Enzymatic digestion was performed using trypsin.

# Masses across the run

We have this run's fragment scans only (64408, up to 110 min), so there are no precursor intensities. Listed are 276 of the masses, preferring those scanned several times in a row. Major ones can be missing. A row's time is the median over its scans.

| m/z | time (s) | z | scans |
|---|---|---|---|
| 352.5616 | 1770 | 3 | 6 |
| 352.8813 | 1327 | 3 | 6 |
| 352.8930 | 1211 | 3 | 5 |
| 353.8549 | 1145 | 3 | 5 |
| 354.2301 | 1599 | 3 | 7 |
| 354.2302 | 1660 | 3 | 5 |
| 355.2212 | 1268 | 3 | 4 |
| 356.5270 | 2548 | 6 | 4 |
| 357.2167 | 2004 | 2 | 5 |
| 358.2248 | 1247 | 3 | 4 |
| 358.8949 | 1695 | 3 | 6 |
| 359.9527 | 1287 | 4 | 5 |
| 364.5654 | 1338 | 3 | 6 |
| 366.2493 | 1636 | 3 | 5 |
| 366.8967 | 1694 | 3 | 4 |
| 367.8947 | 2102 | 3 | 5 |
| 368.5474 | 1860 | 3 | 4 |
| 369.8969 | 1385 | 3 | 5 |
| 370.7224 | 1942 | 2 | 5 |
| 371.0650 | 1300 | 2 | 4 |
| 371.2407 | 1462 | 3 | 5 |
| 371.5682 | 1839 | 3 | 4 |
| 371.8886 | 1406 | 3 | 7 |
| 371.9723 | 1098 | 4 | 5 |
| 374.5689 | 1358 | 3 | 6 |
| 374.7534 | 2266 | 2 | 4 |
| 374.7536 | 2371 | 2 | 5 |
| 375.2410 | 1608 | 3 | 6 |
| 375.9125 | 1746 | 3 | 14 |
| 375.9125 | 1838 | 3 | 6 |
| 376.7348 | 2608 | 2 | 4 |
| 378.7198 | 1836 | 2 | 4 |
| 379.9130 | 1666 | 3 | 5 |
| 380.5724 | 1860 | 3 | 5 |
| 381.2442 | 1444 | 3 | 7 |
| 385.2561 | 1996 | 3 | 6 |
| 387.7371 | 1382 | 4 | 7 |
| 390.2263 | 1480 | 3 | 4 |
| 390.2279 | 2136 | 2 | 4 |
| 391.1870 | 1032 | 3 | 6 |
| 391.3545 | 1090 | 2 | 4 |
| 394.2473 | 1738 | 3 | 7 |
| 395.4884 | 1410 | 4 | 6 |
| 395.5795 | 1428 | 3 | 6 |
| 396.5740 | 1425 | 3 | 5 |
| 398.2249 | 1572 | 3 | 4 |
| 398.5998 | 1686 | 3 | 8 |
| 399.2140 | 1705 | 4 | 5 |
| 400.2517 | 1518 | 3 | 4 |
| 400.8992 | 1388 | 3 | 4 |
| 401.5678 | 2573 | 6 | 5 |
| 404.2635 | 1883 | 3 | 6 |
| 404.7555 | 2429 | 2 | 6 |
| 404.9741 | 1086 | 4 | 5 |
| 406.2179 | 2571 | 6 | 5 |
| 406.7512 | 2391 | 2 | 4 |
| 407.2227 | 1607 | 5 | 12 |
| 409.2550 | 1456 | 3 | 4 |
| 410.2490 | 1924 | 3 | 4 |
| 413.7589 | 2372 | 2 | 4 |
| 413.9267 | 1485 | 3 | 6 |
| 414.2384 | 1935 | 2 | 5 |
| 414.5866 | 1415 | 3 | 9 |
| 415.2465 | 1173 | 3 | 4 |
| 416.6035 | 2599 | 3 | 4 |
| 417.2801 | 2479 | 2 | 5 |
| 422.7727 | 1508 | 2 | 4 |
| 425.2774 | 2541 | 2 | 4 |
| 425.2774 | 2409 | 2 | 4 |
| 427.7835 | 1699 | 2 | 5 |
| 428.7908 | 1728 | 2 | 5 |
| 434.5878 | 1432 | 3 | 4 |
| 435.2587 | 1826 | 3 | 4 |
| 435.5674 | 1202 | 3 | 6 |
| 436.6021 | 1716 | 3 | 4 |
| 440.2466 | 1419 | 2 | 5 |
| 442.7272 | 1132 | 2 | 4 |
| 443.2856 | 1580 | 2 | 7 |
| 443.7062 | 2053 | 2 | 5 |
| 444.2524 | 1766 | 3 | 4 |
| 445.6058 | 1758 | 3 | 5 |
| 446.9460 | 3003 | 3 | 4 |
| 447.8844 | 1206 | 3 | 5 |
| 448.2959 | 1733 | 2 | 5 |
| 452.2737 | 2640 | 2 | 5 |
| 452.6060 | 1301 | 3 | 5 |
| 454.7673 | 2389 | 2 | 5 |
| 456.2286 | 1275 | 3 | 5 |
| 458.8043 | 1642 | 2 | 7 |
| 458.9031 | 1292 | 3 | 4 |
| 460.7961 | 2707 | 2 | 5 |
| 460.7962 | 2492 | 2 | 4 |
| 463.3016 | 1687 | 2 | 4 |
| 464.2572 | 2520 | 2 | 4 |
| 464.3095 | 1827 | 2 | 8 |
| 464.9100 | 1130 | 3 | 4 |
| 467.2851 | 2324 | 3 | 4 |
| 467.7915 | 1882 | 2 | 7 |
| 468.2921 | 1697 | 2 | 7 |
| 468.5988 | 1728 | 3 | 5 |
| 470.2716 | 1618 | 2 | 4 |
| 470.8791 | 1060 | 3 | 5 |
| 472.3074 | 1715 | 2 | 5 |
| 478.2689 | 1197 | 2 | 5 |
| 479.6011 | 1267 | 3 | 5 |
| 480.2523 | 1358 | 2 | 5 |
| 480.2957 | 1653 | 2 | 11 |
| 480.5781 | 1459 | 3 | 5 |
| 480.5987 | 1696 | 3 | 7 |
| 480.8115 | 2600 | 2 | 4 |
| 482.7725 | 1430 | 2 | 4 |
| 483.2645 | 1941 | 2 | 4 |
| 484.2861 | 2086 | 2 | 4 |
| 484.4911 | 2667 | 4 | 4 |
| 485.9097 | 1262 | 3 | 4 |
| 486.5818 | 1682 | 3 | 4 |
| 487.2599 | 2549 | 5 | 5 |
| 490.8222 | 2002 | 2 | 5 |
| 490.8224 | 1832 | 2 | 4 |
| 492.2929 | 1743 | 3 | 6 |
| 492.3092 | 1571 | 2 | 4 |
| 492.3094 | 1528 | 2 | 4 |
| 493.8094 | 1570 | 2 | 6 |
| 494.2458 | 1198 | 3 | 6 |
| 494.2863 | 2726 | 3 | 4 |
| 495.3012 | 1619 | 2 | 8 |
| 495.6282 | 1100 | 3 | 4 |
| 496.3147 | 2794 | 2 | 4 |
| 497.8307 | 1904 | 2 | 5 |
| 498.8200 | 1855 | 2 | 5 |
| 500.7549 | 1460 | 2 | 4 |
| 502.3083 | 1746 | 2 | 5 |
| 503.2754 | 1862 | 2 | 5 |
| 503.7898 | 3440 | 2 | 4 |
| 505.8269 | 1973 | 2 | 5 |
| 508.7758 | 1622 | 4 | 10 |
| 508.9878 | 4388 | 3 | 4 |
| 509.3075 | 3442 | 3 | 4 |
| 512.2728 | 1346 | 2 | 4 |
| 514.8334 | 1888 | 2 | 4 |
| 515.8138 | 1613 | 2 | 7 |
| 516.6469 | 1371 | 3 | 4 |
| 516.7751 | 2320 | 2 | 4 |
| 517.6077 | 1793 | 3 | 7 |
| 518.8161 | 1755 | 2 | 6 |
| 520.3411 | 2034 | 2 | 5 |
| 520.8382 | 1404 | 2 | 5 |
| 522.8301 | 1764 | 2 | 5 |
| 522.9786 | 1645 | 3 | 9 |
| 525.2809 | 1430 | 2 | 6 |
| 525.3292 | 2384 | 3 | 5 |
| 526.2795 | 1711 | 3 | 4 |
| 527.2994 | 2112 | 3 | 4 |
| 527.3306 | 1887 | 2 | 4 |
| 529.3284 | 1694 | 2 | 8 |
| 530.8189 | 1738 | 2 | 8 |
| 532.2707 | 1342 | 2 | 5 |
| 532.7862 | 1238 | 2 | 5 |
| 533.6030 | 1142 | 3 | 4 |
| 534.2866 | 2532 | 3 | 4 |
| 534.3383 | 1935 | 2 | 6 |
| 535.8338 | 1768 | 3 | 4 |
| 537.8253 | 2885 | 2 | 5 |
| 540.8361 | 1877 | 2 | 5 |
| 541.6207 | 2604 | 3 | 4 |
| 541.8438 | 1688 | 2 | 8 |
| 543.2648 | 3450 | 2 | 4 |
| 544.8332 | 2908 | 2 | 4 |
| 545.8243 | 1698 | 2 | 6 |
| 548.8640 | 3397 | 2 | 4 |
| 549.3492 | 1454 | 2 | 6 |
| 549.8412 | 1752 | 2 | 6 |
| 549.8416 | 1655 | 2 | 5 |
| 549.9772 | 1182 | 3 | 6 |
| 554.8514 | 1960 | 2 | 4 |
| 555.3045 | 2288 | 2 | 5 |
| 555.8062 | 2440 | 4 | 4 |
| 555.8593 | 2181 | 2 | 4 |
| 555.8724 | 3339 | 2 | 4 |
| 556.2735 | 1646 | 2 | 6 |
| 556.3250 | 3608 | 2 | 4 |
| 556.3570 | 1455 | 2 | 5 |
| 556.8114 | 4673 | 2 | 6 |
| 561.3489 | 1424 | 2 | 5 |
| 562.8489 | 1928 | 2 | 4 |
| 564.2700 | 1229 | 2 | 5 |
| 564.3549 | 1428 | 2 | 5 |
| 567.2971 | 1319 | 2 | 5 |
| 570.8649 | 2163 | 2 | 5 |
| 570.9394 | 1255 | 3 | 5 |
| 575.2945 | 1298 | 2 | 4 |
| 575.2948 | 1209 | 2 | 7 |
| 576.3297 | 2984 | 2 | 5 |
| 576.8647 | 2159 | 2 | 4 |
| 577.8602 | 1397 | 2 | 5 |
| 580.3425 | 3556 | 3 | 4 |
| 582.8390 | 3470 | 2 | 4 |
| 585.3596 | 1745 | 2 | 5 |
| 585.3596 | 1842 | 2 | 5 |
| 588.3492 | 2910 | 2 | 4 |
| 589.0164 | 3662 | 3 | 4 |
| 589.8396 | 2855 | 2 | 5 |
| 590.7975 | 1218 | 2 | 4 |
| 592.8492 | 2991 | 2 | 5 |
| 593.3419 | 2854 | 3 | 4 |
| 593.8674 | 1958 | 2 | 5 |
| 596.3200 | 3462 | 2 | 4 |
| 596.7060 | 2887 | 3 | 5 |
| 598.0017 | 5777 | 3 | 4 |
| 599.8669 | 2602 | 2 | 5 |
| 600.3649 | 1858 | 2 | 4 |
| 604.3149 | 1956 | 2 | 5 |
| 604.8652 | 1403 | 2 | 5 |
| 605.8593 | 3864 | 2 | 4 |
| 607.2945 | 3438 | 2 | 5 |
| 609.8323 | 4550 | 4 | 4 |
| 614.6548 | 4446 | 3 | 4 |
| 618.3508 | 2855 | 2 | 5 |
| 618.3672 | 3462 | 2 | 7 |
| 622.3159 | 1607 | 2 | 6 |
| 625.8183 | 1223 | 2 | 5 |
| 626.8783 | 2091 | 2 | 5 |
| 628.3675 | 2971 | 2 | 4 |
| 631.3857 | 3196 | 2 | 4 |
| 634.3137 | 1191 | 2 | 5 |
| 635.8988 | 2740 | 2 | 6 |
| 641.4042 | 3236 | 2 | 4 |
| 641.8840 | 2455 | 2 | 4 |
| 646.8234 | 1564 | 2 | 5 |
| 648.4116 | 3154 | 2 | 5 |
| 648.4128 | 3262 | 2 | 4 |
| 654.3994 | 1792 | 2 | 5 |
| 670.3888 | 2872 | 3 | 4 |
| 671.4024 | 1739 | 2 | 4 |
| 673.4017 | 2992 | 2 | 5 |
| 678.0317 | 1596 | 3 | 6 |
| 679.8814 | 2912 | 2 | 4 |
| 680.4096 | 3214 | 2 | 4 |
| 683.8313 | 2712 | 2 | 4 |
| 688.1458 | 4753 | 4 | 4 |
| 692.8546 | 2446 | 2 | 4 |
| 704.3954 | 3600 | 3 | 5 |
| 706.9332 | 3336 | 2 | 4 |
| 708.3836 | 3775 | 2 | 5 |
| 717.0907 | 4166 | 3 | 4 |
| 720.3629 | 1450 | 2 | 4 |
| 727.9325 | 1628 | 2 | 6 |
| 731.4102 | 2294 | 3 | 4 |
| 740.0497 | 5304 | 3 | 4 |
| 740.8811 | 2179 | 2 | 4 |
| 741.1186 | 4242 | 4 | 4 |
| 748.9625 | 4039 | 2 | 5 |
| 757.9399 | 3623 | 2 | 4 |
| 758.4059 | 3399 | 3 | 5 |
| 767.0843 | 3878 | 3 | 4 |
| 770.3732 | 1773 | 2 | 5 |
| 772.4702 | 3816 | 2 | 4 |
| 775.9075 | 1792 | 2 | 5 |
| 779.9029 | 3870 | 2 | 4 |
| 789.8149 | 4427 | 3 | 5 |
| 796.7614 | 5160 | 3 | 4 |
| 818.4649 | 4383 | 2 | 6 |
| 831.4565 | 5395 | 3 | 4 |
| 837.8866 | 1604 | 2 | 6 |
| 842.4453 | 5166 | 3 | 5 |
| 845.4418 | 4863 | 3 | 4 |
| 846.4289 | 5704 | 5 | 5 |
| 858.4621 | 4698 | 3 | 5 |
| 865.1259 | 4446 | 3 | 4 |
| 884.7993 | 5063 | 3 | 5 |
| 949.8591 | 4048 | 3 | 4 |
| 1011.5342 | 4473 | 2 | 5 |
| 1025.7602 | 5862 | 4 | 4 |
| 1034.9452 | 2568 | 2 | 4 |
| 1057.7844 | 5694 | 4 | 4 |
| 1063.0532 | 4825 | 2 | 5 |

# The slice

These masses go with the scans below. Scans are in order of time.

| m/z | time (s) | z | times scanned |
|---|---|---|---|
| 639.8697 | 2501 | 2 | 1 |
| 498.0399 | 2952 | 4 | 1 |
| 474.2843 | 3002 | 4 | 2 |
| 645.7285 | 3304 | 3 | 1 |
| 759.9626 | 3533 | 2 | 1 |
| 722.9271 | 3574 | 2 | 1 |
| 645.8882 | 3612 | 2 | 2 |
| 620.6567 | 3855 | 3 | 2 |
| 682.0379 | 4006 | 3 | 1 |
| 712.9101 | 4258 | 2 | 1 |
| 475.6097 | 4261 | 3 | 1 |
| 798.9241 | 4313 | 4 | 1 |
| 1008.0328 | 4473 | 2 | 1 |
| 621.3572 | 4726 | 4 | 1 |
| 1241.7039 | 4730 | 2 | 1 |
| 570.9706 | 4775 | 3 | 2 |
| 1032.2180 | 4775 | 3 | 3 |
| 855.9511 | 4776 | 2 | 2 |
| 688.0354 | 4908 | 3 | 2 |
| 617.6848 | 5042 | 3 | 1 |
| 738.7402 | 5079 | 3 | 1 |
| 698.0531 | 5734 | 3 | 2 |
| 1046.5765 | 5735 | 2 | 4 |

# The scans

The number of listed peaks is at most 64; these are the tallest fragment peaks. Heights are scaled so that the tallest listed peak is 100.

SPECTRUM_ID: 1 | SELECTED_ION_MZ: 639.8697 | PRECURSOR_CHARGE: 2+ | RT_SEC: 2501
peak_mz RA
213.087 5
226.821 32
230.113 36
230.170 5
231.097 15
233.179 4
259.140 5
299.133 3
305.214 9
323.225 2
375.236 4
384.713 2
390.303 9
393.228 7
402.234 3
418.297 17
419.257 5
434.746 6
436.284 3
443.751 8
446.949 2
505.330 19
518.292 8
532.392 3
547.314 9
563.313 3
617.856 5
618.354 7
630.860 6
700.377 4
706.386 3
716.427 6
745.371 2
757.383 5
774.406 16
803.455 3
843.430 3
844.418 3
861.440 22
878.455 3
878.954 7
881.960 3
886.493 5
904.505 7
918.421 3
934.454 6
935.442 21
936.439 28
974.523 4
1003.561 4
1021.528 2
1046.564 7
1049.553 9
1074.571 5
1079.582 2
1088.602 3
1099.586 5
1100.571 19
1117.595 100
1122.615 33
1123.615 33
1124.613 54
What it could be:
* (tmtpro)-LSPNSTVTR (99%)
Matched peaks: 375.236 -> y(3) | 563.313 -> y(5) | 774.406 -> y(7) | 861.440 -> y(8) | 418.297 -> b(1) | 505.330 -> b(2) | 716.427 -> b(4) | 803.455 -> b(5) | 904.505 -> b(6) | 1003.561 -> b(7) | 259.140 -> y(2)-NH3 | 757.383 -> y(7)-NH3 | 843.430 -> y(8)-H2O | 844.418 -> y(8)-NH3 | 886.493 -> b(6)-H2O | 390.303 -> a(1) | 630.860 -> p-H2O^2+ | 299.133 -> SPN internal | 305.214 -> intact tag

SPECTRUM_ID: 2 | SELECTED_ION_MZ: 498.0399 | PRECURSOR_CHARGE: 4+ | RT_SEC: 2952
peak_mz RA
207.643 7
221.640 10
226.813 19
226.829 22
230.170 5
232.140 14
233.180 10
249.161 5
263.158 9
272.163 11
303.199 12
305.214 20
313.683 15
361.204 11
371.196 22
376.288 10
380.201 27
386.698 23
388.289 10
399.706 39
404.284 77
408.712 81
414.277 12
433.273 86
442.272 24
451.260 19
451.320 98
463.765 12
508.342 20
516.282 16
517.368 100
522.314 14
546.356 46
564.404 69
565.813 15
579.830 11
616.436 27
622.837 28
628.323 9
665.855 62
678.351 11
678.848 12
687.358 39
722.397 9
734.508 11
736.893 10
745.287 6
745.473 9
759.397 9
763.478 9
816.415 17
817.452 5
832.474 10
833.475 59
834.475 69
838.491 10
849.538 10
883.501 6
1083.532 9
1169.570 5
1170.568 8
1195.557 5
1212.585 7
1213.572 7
What it could be:
* (tmtpro)-VLVENVDRDHGK(tmtpro) (99%)
Matched peaks: 451.320 -> y(1) | 508.342 -> y(2) | 516.282 -> y(6)^2+ | 565.813 -> y(7)^2+ | 622.837 -> y(8)^2+ | 687.358 -> y(9)^2+ | 736.893 -> y(10)^2+ | 404.284 -> b(1) | 517.368 -> b(2) | 616.436 -> b(3) | 745.473 -> b(4) | 678.351 -> y(9)-H2O^2+ | 678.848 -> y(9)-NH3^2+ | 376.288 -> a(1) | 305.214 -> intact tag
Apparently also in the isolation window: (tmtpro)-HTTDGLLK(tmtpro), charge 3, m/z 498.30; its peaks: 564.404 -> y(2) | 734.508 -> y(4) | 759.397 -> b(4) | 816.415 -> b(5) | 849.538 -> y(5)

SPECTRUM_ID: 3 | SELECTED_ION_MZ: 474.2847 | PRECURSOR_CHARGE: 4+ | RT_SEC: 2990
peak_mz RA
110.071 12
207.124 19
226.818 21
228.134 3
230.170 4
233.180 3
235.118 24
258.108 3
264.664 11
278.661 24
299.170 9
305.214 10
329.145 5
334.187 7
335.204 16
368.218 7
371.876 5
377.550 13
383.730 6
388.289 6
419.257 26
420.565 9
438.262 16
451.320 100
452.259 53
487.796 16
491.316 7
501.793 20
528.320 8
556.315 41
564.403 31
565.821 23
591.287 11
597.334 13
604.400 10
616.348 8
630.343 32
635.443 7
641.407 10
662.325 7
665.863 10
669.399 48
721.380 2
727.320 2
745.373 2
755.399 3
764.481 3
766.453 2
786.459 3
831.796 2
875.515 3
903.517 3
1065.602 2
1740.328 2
What it could be:
* (tmtpro)-NHLPHVQEALK(tmtpro) (99%)
Matched peaks: 451.320 -> y(1) | 564.403 -> y(2) | 635.443 -> y(3) | 764.481 -> y(4) | 419.257 -> b(1) | 556.315 -> b(2) | 278.661 -> b(2)^2+ | 669.399 -> b(3) | 335.204 -> b(3)^2+ | 766.453 -> b(4) | 383.730 -> b(4)^2+ | 903.517 -> b(5) | 452.259 -> b(5)^2+ | 501.793 -> b(6)^2+ | 565.821 -> b(7)^2+ | 377.550 -> b(7)^3+ | 630.343 -> b(8)^2+ | 420.565 -> b(8)^3+ | 665.863 -> b(9)^2+ | 875.515 -> y(5)-NH3 | 438.262 -> y(5)-NH3^2+ | 487.796 -> y(6)-NH3^2+ | 528.320 -> a(2) | 641.407 -> a(3) | 207.124 -> PH-CO internal | 228.134 -> VQ internal | 235.118 -> PH internal | 258.108 -> QE internal | 329.145 -> QEA internal | 334.187 -> PHV internal | 591.287 -> PHVQE internal | 662.325 -> PHVQEA internal | 110.071 -> imm(H) | 305.214 -> intact tag

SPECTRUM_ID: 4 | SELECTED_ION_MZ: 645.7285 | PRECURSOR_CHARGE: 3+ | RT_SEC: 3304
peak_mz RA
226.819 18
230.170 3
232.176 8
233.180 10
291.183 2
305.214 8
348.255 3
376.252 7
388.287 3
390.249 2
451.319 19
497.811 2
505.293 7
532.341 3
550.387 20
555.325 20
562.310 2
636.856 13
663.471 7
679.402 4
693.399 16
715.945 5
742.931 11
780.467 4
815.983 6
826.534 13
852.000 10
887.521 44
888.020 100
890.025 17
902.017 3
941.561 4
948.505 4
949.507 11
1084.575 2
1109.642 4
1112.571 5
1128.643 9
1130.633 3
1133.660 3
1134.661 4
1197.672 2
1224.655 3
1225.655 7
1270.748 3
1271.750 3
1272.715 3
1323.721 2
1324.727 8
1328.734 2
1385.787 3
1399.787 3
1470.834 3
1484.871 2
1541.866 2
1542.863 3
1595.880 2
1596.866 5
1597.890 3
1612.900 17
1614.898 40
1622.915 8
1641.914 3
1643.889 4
What it could be:
* (tmtpro)-AEGK(tmtpro)DYIVK(tmtpro) (99%)
Matched peaks: 451.319 -> y(1) | 550.387 -> y(2) | 663.471 -> y(3) | 826.534 -> y(4) | 941.561 -> y(5) | 715.945 -> y(7)^2+ | 780.467 -> y(8)^2+ | 376.252 -> b(1) | 505.293 -> b(2) | 562.310 -> b(3) | 497.811 -> b(4)^2+ | 1109.642 -> b(5) | 555.325 -> b(5)^2+ | 1272.715 -> b(6) | 636.856 -> b(6)^2+ | 1385.787 -> b(7) | 693.399 -> b(7)^2+ | 742.931 -> b(8)^2+ | 348.255 -> a(1) | 305.214 -> intact tag

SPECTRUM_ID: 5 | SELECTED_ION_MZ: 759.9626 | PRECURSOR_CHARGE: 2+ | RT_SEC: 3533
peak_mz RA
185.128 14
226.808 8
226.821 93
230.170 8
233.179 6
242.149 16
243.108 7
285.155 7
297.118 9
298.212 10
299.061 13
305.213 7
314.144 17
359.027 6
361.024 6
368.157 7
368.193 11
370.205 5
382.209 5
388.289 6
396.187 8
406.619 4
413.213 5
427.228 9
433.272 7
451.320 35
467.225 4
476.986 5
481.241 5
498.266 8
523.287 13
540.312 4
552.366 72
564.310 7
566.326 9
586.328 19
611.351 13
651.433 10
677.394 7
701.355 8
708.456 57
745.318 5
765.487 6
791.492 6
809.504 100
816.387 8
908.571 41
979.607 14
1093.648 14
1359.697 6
What it could be:
* ALIQNAVTGVTK(tmtpro) (99%)
Matched peaks: 451.320 -> y(1) | 552.366 -> y(2) | 651.433 -> y(3) | 708.456 -> y(4) | 809.504 -> y(5) | 908.571 -> y(6) | 979.607 -> y(7) | 1093.648 -> y(8) | 185.128 -> b(2) | 298.212 -> b(3) | 540.312 -> b(5) | 611.351 -> b(6) | 791.492 -> y(5)-H2O | 523.287 -> b(5)-NH3 | 242.149 -> IQ internal | 243.108 -> QN internal | 285.155 -> NAV internal | 314.144 -> QNA internal | 413.213 -> QNAV internal | 427.228 -> IQNA internal | 305.213 -> intact tag

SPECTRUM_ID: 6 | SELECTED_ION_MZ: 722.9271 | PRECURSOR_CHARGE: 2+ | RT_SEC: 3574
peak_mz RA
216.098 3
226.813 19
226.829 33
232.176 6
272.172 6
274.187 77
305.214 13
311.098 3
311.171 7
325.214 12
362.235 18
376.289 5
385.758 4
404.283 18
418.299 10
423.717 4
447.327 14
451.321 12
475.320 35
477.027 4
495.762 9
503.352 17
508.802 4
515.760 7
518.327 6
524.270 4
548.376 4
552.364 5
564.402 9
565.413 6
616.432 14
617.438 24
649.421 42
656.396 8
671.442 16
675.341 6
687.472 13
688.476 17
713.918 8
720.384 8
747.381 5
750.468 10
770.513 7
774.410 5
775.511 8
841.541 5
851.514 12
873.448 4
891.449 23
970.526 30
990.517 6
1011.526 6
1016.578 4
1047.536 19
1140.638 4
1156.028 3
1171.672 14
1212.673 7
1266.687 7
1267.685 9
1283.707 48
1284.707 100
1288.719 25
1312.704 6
What it could be:
* (tmtpro)-GLPVVATNDVR (99%)
Matched peaks: 274.187 -> y(2) | 675.341 -> y(6) | 774.410 -> y(7) | 970.526 -> y(9) | 362.235 -> b(1) | 475.320 -> b(2) | 671.442 -> b(4) | 770.513 -> b(5) | 841.541 -> b(6) | 1171.672 -> b(9) | 447.327 -> a(2) | 713.918 -> p-H2O^2+ | 305.214 -> intact tag
Apparently also in the isolation window: (tmtpro)-VNSDGNVGIGVTTPTK(tmtpro), charge 3, m/z 723.08; its peaks: 451.321 -> y(1) | 518.327 -> b(2) | 552.364 -> y(2) | 649.421 -> y(3) | 720.384 -> b(4) | 750.468 -> y(4) | 851.514 -> y(5) | 891.449 -> b(6) | 990.517 -> b(7) | 1047.536 -> b(8)

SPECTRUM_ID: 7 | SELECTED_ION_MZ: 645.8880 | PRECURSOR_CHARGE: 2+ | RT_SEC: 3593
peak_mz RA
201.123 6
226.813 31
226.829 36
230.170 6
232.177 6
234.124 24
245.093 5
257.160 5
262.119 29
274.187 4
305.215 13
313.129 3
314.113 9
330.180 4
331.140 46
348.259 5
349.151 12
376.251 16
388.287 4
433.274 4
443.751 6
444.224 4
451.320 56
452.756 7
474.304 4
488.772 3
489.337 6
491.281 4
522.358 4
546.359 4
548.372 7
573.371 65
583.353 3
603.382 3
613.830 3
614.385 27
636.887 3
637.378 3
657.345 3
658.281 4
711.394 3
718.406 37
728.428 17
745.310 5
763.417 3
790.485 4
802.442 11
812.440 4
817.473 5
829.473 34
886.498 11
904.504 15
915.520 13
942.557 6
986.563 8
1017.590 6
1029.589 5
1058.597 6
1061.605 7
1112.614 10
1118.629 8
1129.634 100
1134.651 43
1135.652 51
What it could be:
* (tmtpro)-ALGGDVSIVR (99%)
Matched peaks: 274.187 -> y(2) | 474.304 -> y(4) | 573.371 -> y(5) | 802.442 -> y(8) | 915.520 -> y(9) | 376.251 -> b(1) | 489.337 -> b(2) | 546.359 -> b(3) | 603.382 -> b(4) | 718.406 -> b(5) | 817.473 -> b(6) | 904.504 -> b(7) | 1017.590 -> b(8) | 257.160 -> y(2)-NH3 | 886.498 -> b(7)-H2O | 348.259 -> a(1) | 636.887 -> p-H2O^2+ | 637.378 -> p-NH3^2+ | 305.215 -> intact tag

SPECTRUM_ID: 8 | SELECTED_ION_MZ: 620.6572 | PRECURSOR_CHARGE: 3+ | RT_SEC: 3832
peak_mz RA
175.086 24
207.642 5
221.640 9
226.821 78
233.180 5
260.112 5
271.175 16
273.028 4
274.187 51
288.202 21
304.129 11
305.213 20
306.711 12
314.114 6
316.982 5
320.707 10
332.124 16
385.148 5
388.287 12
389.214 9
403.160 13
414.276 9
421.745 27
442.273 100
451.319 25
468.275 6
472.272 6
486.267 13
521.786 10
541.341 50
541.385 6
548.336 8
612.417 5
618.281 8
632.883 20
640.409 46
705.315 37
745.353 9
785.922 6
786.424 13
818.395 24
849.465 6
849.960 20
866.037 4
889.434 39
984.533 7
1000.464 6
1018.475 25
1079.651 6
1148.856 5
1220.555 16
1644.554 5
What it could be:
* (tmtpro)-HVVW(ox)EALSNDDVR (90%)
Matched peaks: 274.187 -> y(2) | 389.214 -> y(3) | 618.281 -> y(5) | 705.315 -> y(6) | 818.395 -> y(7) | 889.434 -> y(8) | 1018.475 -> y(9) | 1220.555 -> y(10) | 442.273 -> b(1) | 221.640 -> b(1)^2+ | 541.341 -> b(2) | 271.175 -> b(2)^2+ | 640.409 -> b(3) | 320.707 -> b(3)^2+ | 421.745 -> b(4)^2+ | 486.267 -> b(5)^2+ | 521.786 -> b(6)^2+ | 1000.464 -> y(9)-H2O | 414.276 -> a(1) | 612.417 -> a(3) | 304.129 -> W(ox)E-CO internal | 314.114 -> W(ox)E-H2O internal | 332.124 -> W(ox)E internal | 385.148 -> W(ox)EA-H2O internal | 403.160 -> W(ox)EA internal | 305.213 -> intact tag

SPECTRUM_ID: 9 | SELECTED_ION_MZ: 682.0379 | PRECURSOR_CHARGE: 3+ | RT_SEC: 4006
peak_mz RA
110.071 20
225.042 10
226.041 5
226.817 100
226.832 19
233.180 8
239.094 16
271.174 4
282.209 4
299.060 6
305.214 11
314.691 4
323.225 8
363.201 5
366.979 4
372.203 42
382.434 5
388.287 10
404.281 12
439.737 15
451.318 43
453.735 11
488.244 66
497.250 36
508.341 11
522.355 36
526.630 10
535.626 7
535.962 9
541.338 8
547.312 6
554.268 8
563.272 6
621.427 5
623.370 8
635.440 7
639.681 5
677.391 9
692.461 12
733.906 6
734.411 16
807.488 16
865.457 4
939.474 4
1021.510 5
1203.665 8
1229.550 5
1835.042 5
What it could be:
* (tmtpro)-VHSDYSMIDGLAK(tmtpro) (99%)
Matched peaks: 451.318 -> y(1) | 522.355 -> y(2) | 635.440 -> y(3) | 692.461 -> y(4) | 807.488 -> y(5) | 404.281 -> b(1) | 541.338 -> b(2) | 271.174 -> b(2)^2+ | 314.691 -> b(3)^2+ | 372.203 -> b(4)^2+ | 453.735 -> b(5)^2+ | 497.250 -> b(6)^2+ | 363.201 -> b(4)-H2O^2+ | 488.244 -> b(6)-H2O^2+ | 110.071 -> imm(H) | 305.214 -> intact tag

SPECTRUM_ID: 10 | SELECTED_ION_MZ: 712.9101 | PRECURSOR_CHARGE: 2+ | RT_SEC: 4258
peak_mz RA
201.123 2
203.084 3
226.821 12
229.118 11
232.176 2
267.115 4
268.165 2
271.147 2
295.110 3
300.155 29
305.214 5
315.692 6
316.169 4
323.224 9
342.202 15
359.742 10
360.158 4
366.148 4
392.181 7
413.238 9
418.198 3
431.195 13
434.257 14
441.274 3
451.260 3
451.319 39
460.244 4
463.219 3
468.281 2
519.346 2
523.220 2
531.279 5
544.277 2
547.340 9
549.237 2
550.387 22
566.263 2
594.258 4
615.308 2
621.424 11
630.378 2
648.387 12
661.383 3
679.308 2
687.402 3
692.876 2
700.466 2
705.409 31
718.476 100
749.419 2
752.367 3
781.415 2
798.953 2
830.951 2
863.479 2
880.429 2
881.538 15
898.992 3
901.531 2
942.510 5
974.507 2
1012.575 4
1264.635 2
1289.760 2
What it could be:
* IDLAMYPAVK(tmtpro) (99%)
Matched peaks: 451.319 -> y(1) | 550.387 -> y(2) | 621.424 -> y(3) | 718.476 -> y(4) | 881.538 -> y(5) | 441.274 -> y(5)^2+ | 1012.575 -> y(6) | 229.118 -> b(2) | 342.202 -> b(3) | 413.238 -> b(4) | 544.277 -> b(5) | 974.507 -> b(9) | 700.466 -> y(4)-H2O | 201.123 -> a(2) | 203.084 -> AM internal | 267.115 -> MY-CO internal | 268.165 -> PAV internal | 295.110 -> MY internal | 300.155 -> DLA internal | 316.169 -> LAM internal | 366.148 -> AMY internal | 431.195 -> DLAM internal | 305.214 -> intact tag

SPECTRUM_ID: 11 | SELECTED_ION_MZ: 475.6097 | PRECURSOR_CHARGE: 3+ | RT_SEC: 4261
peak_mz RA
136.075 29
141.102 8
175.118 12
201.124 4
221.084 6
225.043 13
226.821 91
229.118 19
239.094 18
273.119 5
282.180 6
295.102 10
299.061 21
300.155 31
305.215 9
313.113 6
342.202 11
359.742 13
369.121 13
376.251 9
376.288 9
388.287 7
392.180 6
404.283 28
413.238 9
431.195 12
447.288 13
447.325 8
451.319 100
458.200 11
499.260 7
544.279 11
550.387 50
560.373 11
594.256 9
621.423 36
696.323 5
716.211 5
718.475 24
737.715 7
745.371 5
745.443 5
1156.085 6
The same neutral mass as scan 10, in a different charge state and at about the same time. Shared peaks include scan 10's b(2), b(3), b(4), b(5), y(1), y(2), y(3) and y(4).
What it could be:
* IDLAMYPAVK(tmtpro) (99%)
Matched peaks: 451.319 -> y(1) | 550.387 -> y(2) | 621.423 -> y(3) | 718.475 -> y(4) | 359.742 -> y(4)^2+ | 229.118 -> b(2) | 342.202 -> b(3) | 413.238 -> b(4) | 544.279 -> b(5) | 201.124 -> a(2) | 300.155 -> DLA internal | 431.195 -> DLAM internal | 136.075 -> imm(Y) | 305.215 -> intact tag

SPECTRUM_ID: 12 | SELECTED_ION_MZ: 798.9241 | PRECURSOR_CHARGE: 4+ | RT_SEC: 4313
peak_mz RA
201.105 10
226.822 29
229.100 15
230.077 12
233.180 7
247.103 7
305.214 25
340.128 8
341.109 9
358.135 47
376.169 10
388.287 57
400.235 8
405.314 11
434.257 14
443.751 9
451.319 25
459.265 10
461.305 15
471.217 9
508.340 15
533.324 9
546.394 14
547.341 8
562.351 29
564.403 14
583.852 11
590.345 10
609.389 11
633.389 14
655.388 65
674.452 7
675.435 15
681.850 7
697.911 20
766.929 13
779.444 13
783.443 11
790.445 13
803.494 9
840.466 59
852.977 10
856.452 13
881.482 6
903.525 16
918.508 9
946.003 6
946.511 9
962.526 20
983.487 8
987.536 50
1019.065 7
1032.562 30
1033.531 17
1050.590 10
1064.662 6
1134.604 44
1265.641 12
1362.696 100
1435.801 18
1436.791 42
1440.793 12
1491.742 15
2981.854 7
What it could be:
* (tmtpro)-GGTDK(tmtpro)VVEYFGEGTSSISC(cam)TGK(tmtpro) via the M+1 peak (99%)
Matched peaks: 451.319 -> y(1) | 508.340 -> y(2) | 609.389 -> y(3) | 856.452 -> y(5) | 583.852 -> b(6)^2+ | 633.389 -> b(7)^2+ | 697.911 -> b(8)^2+ | 779.444 -> b(9)^2+ | 852.977 -> b(10)^2+ | 881.482 -> b(11)^2+ | 946.003 -> b(12)^2+ | 305.214 -> intact tag | 946.511 -> b(12)^2+ M+1

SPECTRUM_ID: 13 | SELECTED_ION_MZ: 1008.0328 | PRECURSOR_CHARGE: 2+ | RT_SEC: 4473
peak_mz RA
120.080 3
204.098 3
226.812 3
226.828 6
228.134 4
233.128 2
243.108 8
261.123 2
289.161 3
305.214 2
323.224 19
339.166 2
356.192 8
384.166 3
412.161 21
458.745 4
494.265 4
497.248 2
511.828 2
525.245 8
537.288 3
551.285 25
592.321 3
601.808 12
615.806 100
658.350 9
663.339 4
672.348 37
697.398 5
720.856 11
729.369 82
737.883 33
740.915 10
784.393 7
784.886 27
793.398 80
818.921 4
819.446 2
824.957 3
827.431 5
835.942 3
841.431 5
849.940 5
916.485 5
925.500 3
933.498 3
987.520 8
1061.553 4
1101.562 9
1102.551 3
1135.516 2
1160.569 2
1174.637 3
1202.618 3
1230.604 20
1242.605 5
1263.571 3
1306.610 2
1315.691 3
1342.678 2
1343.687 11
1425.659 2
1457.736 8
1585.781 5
What it could be: not identified

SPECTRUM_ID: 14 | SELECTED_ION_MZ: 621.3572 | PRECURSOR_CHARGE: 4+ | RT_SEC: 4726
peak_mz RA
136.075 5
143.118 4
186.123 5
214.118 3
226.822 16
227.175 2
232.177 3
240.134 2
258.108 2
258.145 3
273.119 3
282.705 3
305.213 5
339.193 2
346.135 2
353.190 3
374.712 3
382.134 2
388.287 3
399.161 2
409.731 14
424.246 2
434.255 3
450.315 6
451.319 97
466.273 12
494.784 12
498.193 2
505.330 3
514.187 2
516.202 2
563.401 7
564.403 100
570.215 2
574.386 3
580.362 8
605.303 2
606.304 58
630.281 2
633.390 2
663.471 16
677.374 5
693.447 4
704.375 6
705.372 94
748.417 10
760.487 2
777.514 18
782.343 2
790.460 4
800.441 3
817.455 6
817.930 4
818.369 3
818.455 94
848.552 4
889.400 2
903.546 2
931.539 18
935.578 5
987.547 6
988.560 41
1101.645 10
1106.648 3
What it could be:
* (tmtpro)-EGDVLLGISTSGNSANVIK(tmtpro) (99%)
Matched peaks: 451.319 -> y(1) | 564.403 -> y(2) | 282.705 -> y(2)^2+ | 663.471 -> y(3) | 777.514 -> y(4) | 848.552 -> y(5) | 935.578 -> y(6) | 1106.648 -> y(8) | 434.255 -> b(1) | 606.304 -> b(3) | 705.372 -> b(4) | 818.455 -> b(5) | 931.539 -> b(6) | 988.560 -> b(7) | 1101.645 -> b(8) | 760.487 -> y(4)-NH3 | 800.441 -> b(5)-H2O | 677.374 -> a(4) | 790.460 -> a(5) | 903.546 -> a(6) | 186.123 -> NV-CO internal | 214.118 -> NV internal | 227.175 -> LL internal | 240.134 -> GIS-H2O internal | 258.145 -> GIS internal | 273.119 -> NSA internal | 346.135 -> SGNS internal | 305.213 -> intact tag

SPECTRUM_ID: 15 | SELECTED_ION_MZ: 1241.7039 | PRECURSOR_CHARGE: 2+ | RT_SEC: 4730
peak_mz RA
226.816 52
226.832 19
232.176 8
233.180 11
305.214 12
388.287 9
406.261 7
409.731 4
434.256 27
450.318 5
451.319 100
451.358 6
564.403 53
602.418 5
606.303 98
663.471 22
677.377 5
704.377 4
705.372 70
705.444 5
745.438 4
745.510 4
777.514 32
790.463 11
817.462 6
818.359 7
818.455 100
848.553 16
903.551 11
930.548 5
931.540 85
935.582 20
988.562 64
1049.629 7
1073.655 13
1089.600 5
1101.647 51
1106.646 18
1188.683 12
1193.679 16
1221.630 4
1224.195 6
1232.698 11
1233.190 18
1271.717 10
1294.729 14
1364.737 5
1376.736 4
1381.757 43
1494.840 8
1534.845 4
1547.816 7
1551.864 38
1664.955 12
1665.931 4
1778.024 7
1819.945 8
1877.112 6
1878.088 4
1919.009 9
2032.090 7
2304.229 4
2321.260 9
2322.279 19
The same neutral mass as scan 14, at another charge and at about the same time. The peaks in common include that scan's b(8), y(1), y(2), y(3), y(4), y(5), y(6) and y(8).
What it could be:
* (tmtpro)-EGDVLLGISTSGNSANVIK(tmtpro) (99%)
Matched peaks: 451.319 -> y(1) | 564.403 -> y(2) | 663.471 -> y(3) | 777.514 -> y(4) | 848.553 -> y(5) | 935.582 -> y(6) | 1049.629 -> y(7) | 1106.646 -> y(8) | 1193.679 -> y(9) | 1294.729 -> y(10) | 1381.757 -> y(11) | 1494.840 -> y(12) | 1551.864 -> y(13) | 1664.955 -> y(14) | 1778.024 -> y(15) | 1877.112 -> y(16) | 434.256 -> b(1) | 606.303 -> b(3) | 705.372 -> b(4) | 818.455 -> b(5) | 931.540 -> b(6) | 988.562 -> b(7) | 1101.647 -> b(8) | 1188.683 -> b(9) | 1547.816 -> b(13) | 1819.945 -> b(16) | 1919.009 -> b(17) | 2032.090 -> b(18) | 1364.737 -> y(11)-NH3 | 1534.845 -> y(13)-NH3 | 930.548 -> y(16)-NH3^2+ | 1271.717 -> b(10)-H2O | 406.261 -> a(1) | 677.377 -> a(4) | 790.463 -> a(5) | 1073.655 -> a(8) | 1232.698 -> p-H2O^2+ | 1233.190 -> p-NH3^2+ | 305.214 -> intact tag

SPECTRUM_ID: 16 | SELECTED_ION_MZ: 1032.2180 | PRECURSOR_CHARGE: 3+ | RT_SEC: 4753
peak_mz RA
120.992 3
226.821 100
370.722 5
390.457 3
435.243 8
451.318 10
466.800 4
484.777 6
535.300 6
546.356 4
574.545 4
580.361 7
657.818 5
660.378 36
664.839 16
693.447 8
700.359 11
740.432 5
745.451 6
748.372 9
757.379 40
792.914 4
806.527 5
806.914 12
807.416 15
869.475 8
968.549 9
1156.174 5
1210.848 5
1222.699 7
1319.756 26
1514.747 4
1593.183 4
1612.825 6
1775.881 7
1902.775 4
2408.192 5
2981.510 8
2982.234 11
What it could be:
* (tmtpro)-QLGHEVTGSDANVYPPMSTLLEK(tmtpro) (98%)
Matched peaks: 451.318 -> y(1) | 580.361 -> y(2) | 693.447 -> y(3) | 806.527 -> y(4) | 1222.699 -> y(8) | 1319.756 -> y(9) | 660.378 -> y(9)^2+ | 546.356 -> b(2) | 740.432 -> b(4) | 370.722 -> b(4)^2+ | 869.475 -> b(5) | 435.243 -> b(5)^2+ | 968.549 -> b(6) | 484.777 -> b(6)^2+ | 535.300 -> b(7)^2+ | 664.839 -> b(10)^2+ | 700.359 -> b(11)^2+ | 757.379 -> b(12)^2+ | 1612.825 -> b(13) | 806.914 -> b(13)^2+ | 1775.881 -> b(14) | 748.372 -> b(12)-H2O^2+ | 807.416 -> b(13)^2+ M+1

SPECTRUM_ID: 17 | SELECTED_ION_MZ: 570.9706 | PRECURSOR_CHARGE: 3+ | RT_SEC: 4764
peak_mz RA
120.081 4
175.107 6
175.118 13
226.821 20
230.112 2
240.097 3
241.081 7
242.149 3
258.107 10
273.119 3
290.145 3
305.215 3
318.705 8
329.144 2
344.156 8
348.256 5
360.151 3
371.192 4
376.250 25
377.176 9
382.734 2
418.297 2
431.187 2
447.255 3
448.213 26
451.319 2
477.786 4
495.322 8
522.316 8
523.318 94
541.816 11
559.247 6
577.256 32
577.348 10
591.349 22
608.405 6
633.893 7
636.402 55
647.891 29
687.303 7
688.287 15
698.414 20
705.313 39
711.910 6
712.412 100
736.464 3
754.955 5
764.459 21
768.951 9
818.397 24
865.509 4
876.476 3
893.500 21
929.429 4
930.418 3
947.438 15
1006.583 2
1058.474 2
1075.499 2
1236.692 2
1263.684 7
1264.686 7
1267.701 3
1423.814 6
What it could be:
* (tmtpro)-AFLQELQEASDR (99%)
Matched peaks: 175.118 -> y(1) | 290.145 -> y(2) | 377.176 -> y(3) | 448.213 -> y(4) | 577.256 -> y(5) | 705.313 -> y(6) | 818.397 -> y(7) | 947.438 -> y(8) | 1075.499 -> y(9) | 376.250 -> b(1) | 523.318 -> b(2) | 636.402 -> b(3) | 764.459 -> b(4) | 893.500 -> b(5) | 1006.583 -> b(6) | 1263.684 -> b(8) | 273.119 -> y(2)-NH3 | 360.151 -> y(3)-NH3 | 431.187 -> y(4)-NH3 | 559.247 -> y(5)-H2O | 687.303 -> y(6)-H2O | 688.287 -> y(6)-NH3 | 344.156 -> y(6)-H2O^2+ | 929.429 -> y(8)-H2O | 930.418 -> y(8)-NH3 | 1058.474 -> y(9)-NH3 | 876.476 -> b(5)-NH3 | 348.256 -> a(1) | 495.322 -> a(2) | 608.405 -> a(3) | 736.464 -> a(4) | 865.509 -> a(5) | 230.112 -> QE-CO internal | 240.097 -> QE-H2O internal | 242.149 -> LQ internal | 258.107 -> QE internal | 329.144 -> QEA internal | 371.192 -> LQE internal | 120.081 -> imm(F) | 305.215 -> intact tag | 1264.686 -> b(8) M+1

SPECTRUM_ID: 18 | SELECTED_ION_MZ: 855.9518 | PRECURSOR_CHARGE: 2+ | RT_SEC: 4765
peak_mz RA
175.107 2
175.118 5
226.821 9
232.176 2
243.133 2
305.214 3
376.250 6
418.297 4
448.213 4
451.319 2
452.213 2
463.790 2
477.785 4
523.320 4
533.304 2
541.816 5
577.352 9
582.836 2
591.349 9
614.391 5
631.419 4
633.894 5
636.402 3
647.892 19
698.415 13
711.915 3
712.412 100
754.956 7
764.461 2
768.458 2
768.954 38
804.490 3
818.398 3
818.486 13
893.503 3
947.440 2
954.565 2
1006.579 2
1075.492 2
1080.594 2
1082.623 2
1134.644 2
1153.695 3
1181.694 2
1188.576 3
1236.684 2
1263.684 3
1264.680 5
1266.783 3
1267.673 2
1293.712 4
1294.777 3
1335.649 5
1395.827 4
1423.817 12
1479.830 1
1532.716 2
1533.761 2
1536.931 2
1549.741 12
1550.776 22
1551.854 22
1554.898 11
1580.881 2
The same neutral mass as scan 17, in a different charge state and at about the same time. The peaks in common include scan 17's b(5), b(6), b(8), y(1), y(4), y(7), y(8) and y(9).
What it could be:
* (tmtpro)-AFLQELQEASDR (90%)
Matched peaks: 175.118 -> y(1) | 448.213 -> y(4) | 818.398 -> y(7) | 947.440 -> y(8) | 1075.492 -> y(9) | 1188.576 -> y(10) | 1335.649 -> y(11) | 376.250 -> b(1) | 523.320 -> b(2) | 636.402 -> b(3) | 764.461 -> b(4) | 893.503 -> b(5) | 1006.579 -> b(6) | 1134.644 -> b(7) | 1263.684 -> b(8) | 305.214 -> intact tag | 1264.680 -> b(8) M+1
Apparently also in the isolation window: (tmtpro)-IGRPPEQVLEIVG, charge 2, m/z 856.01; its peaks: 175.107 -> y(2) | 631.419 -> b(3) | 954.565 -> b(6) | 1080.594 -> y(10) | 1082.623 -> b(7) | 1181.694 -> b(8) | 1236.684 -> y(11) | 1293.712 -> y(12) | 1294.777 -> b(9) | 1423.817 -> b(10)

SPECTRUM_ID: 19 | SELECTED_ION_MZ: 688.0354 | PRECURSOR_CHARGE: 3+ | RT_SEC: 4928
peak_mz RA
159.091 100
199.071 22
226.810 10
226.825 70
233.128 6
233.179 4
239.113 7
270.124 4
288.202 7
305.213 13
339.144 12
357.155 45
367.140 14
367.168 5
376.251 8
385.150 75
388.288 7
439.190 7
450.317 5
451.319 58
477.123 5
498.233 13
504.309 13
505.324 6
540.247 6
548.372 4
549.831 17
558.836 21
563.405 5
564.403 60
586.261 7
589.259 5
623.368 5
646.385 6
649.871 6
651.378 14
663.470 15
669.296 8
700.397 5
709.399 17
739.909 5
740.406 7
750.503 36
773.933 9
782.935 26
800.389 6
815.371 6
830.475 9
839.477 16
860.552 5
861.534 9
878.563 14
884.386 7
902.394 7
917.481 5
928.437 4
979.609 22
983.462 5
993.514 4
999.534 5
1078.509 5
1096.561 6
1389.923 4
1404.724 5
What it could be: unidentified

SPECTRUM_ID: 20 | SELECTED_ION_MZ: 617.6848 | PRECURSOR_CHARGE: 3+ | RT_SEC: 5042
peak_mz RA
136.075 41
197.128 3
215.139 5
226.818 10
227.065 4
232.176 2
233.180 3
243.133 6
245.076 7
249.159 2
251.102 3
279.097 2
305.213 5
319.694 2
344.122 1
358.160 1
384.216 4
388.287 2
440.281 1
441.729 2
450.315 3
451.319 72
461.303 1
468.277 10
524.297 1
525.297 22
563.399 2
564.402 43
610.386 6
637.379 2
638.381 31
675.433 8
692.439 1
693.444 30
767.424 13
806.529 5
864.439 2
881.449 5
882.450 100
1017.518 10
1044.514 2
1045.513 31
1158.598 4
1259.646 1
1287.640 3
What it could be:
* (tmtpro)-YGIEDYLEIK(tmtpro) (99%)
Matched peaks: 451.319 -> y(1) | 564.402 -> y(2) | 693.444 -> y(3) | 806.529 -> y(4) | 468.277 -> b(1) | 525.297 -> b(2) | 638.381 -> b(3) | 767.424 -> b(4) | 882.450 -> b(5) | 1045.513 -> b(6) | 1158.598 -> b(7) | 1287.640 -> b(8) | 675.433 -> y(3)-H2O | 864.439 -> b(5)-H2O | 440.281 -> a(1) | 610.386 -> a(3) | 1017.518 -> a(6) | 1259.646 -> a(8) | 215.139 -> IE-CO internal | 227.065 -> ED-H2O internal | 243.133 -> IE internal | 245.076 -> ED internal | 251.102 -> DY-CO internal | 279.097 -> DY internal | 358.160 -> IED internal | 136.075 -> imm(Y) | 305.213 -> intact tag

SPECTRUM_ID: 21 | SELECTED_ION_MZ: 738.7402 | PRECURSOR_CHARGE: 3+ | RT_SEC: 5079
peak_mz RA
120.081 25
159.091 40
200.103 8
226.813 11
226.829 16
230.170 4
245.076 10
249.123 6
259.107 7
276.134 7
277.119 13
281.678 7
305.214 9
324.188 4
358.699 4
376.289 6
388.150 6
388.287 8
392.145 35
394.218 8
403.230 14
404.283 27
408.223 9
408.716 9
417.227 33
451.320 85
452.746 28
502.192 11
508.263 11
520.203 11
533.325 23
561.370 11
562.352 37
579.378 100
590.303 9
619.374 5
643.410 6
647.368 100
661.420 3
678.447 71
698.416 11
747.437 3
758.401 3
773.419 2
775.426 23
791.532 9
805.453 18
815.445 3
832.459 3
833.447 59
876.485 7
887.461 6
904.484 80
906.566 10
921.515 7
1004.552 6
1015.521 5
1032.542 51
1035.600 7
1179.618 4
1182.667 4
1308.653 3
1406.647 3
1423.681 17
What it could be:
* (tmtpro)-VENWAQFEDIVQK(tmtpro) (99%)
Matched peaks: 451.320 -> y(1) | 579.378 -> y(2) | 678.447 -> y(3) | 791.532 -> y(4) | 906.566 -> y(5) | 1035.600 -> y(6) | 1182.667 -> y(7) | 404.283 -> b(1) | 533.325 -> b(2) | 647.368 -> b(3) | 833.447 -> b(4) | 904.484 -> b(5) | 1032.542 -> b(6) | 1179.618 -> b(7) | 1308.653 -> b(8) | 1423.681 -> b(9) | 561.370 -> y(2)-H2O | 562.352 -> y(2)-NH3 | 281.678 -> y(2)-NH3^2+ | 661.420 -> y(3)-NH3 | 775.426 -> y(10)-H2O^2+ | 887.461 -> b(5)-NH3 | 1015.521 -> b(6)-NH3 | 1406.647 -> b(9)-NH3 | 376.289 -> a(1) | 619.374 -> a(3) | 805.453 -> a(4) | 876.485 -> a(5) | 1004.552 -> a(6) | 200.103 -> AQ internal | 245.076 -> ED internal | 249.123 -> FE-CO internal | 259.107 -> FE-H2O internal | 276.134 -> QF internal | 277.119 -> FE internal | 392.145 -> FED internal | 520.203 -> QFED internal | 120.081 -> imm(F) | 159.091 -> imm(W) | 305.214 -> intact tag

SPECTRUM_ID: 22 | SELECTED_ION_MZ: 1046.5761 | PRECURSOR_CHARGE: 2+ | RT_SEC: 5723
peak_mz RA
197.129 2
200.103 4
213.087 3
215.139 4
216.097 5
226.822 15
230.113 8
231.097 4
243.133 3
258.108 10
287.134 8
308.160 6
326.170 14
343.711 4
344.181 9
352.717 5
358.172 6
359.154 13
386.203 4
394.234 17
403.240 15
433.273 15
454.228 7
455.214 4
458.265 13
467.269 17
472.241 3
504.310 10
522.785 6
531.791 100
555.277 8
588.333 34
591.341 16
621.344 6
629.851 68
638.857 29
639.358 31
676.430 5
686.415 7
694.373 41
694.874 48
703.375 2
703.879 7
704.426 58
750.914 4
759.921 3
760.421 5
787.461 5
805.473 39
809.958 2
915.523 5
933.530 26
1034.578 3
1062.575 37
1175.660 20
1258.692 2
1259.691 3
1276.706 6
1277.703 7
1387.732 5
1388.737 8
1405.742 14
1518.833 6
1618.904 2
What it could be:
* (tmtpro)-QASITQELTEIVSGAAAV (99%)
Matched peaks: 1388.737 -> y(14) | 433.273 -> b(1) | 504.310 -> b(2) | 591.341 -> b(3) | 704.426 -> b(4) | 805.473 -> b(5) | 933.530 -> b(6) | 1062.575 -> b(7) | 1175.660 -> b(8) | 1276.706 -> b(9) | 1405.742 -> b(10) | 1518.833 -> b(11) | 686.415 -> b(4)-H2O | 787.461 -> b(5)-H2O | 915.523 -> b(6)-H2O | 1258.692 -> b(9)-H2O | 1387.732 -> b(10)-H2O | 676.430 -> a(4) | 1034.578 -> a(7) | 200.103 -> GAA internal | 216.097 -> SGA internal | 287.134 -> SGAA internal | 326.170 -> ELT-H2O internal | 344.181 -> ELT internal | 359.154 -> TQE internal | 472.241 -> ITQE internal | 1259.691 -> b(9)-H2O M+1 | 1277.703 -> b(9) M+1

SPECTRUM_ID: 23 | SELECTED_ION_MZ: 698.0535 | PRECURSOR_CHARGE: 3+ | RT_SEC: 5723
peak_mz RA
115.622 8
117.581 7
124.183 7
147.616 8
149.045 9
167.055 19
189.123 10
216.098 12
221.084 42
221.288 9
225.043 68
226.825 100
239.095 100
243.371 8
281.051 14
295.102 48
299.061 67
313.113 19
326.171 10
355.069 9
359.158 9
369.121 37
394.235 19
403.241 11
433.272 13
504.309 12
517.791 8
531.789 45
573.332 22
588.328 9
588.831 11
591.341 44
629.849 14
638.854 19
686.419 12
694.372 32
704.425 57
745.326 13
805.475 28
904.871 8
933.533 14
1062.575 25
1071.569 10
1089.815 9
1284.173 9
The same neutral mass as scan 22, at another charge and at about the same time. Recurring here: scan 22's b(1), b(2), b(3), b(4), b(5), b(6) and b(7).
What it could be:
* (tmtpro)-QASITQELTEIVSGAAAV (90%)
Matched peaks: 189.123 -> y(2) | 433.272 -> b(1) | 504.309 -> b(2) | 591.341 -> b(3) | 704.425 -> b(4) | 805.475 -> b(5) | 933.533 -> b(6) | 1062.575 -> b(7) | 573.332 -> b(3)-H2O | 686.419 -> b(4)-H2O | 216.098 -> SGA internal | 359.158 -> TQE internal

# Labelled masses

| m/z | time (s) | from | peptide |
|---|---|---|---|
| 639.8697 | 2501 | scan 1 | (tmtpro)-LSPNSTVTR |
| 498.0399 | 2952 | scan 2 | (tmtpro)-VLVENVDRDHGK(tmtpro) |
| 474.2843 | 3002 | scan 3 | (tmtpro)-NHLPHVQEALK(tmtpro) |
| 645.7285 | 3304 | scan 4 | (tmtpro)-AEGK(tmtpro)DYIVK(tmtpro) |
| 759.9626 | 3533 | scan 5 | ALIQNAVTGVTK(tmtpro) |
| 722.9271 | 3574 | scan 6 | (tmtpro)-GLPVVATNDVR |
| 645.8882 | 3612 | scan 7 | (tmtpro)-ALGGDVSIVR |
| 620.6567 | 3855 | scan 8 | (tmtpro)-HVVW(ox)EALSNDDVR |
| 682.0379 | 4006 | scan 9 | (tmtpro)-VHSDYSMIDGLAK(tmtpro) |
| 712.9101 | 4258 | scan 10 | IDLAMYPAVK(tmtpro) |
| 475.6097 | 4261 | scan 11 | IDLAMYPAVK(tmtpro) |
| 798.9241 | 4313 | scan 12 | (tmtpro)-GGTDK(tmtpro)VVEYFGEGTSSISC(cam)TGK(tmtpro) via the M+1 peak |
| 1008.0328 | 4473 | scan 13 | unknown |
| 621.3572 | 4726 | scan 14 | (tmtpro)-EGDVLLGISTSGNSANVIK(tmtpro) |
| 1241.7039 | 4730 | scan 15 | (tmtpro)-EGDVLLGISTSGNSANVIK(tmtpro) |
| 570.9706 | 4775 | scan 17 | (tmtpro)-AFLQELQEASDR |
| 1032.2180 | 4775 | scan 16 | (tmtpro)-QLGHEVTGSDANVYPPMSTLLEK(tmtpro) |
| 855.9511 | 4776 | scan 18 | (tmtpro)-AFLQELQEASDR |
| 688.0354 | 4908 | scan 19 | unknown |
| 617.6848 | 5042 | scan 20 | (tmtpro)-YGIEDYLEIK(tmtpro) |
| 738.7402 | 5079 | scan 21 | (tmtpro)-VENWAQFEDIVQK(tmtpro) |
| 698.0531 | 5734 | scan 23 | (tmtpro)-QASITQELTEIVSGAAAV |
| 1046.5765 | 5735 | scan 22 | (tmtpro)-QASITQELTEIVSGAAAV |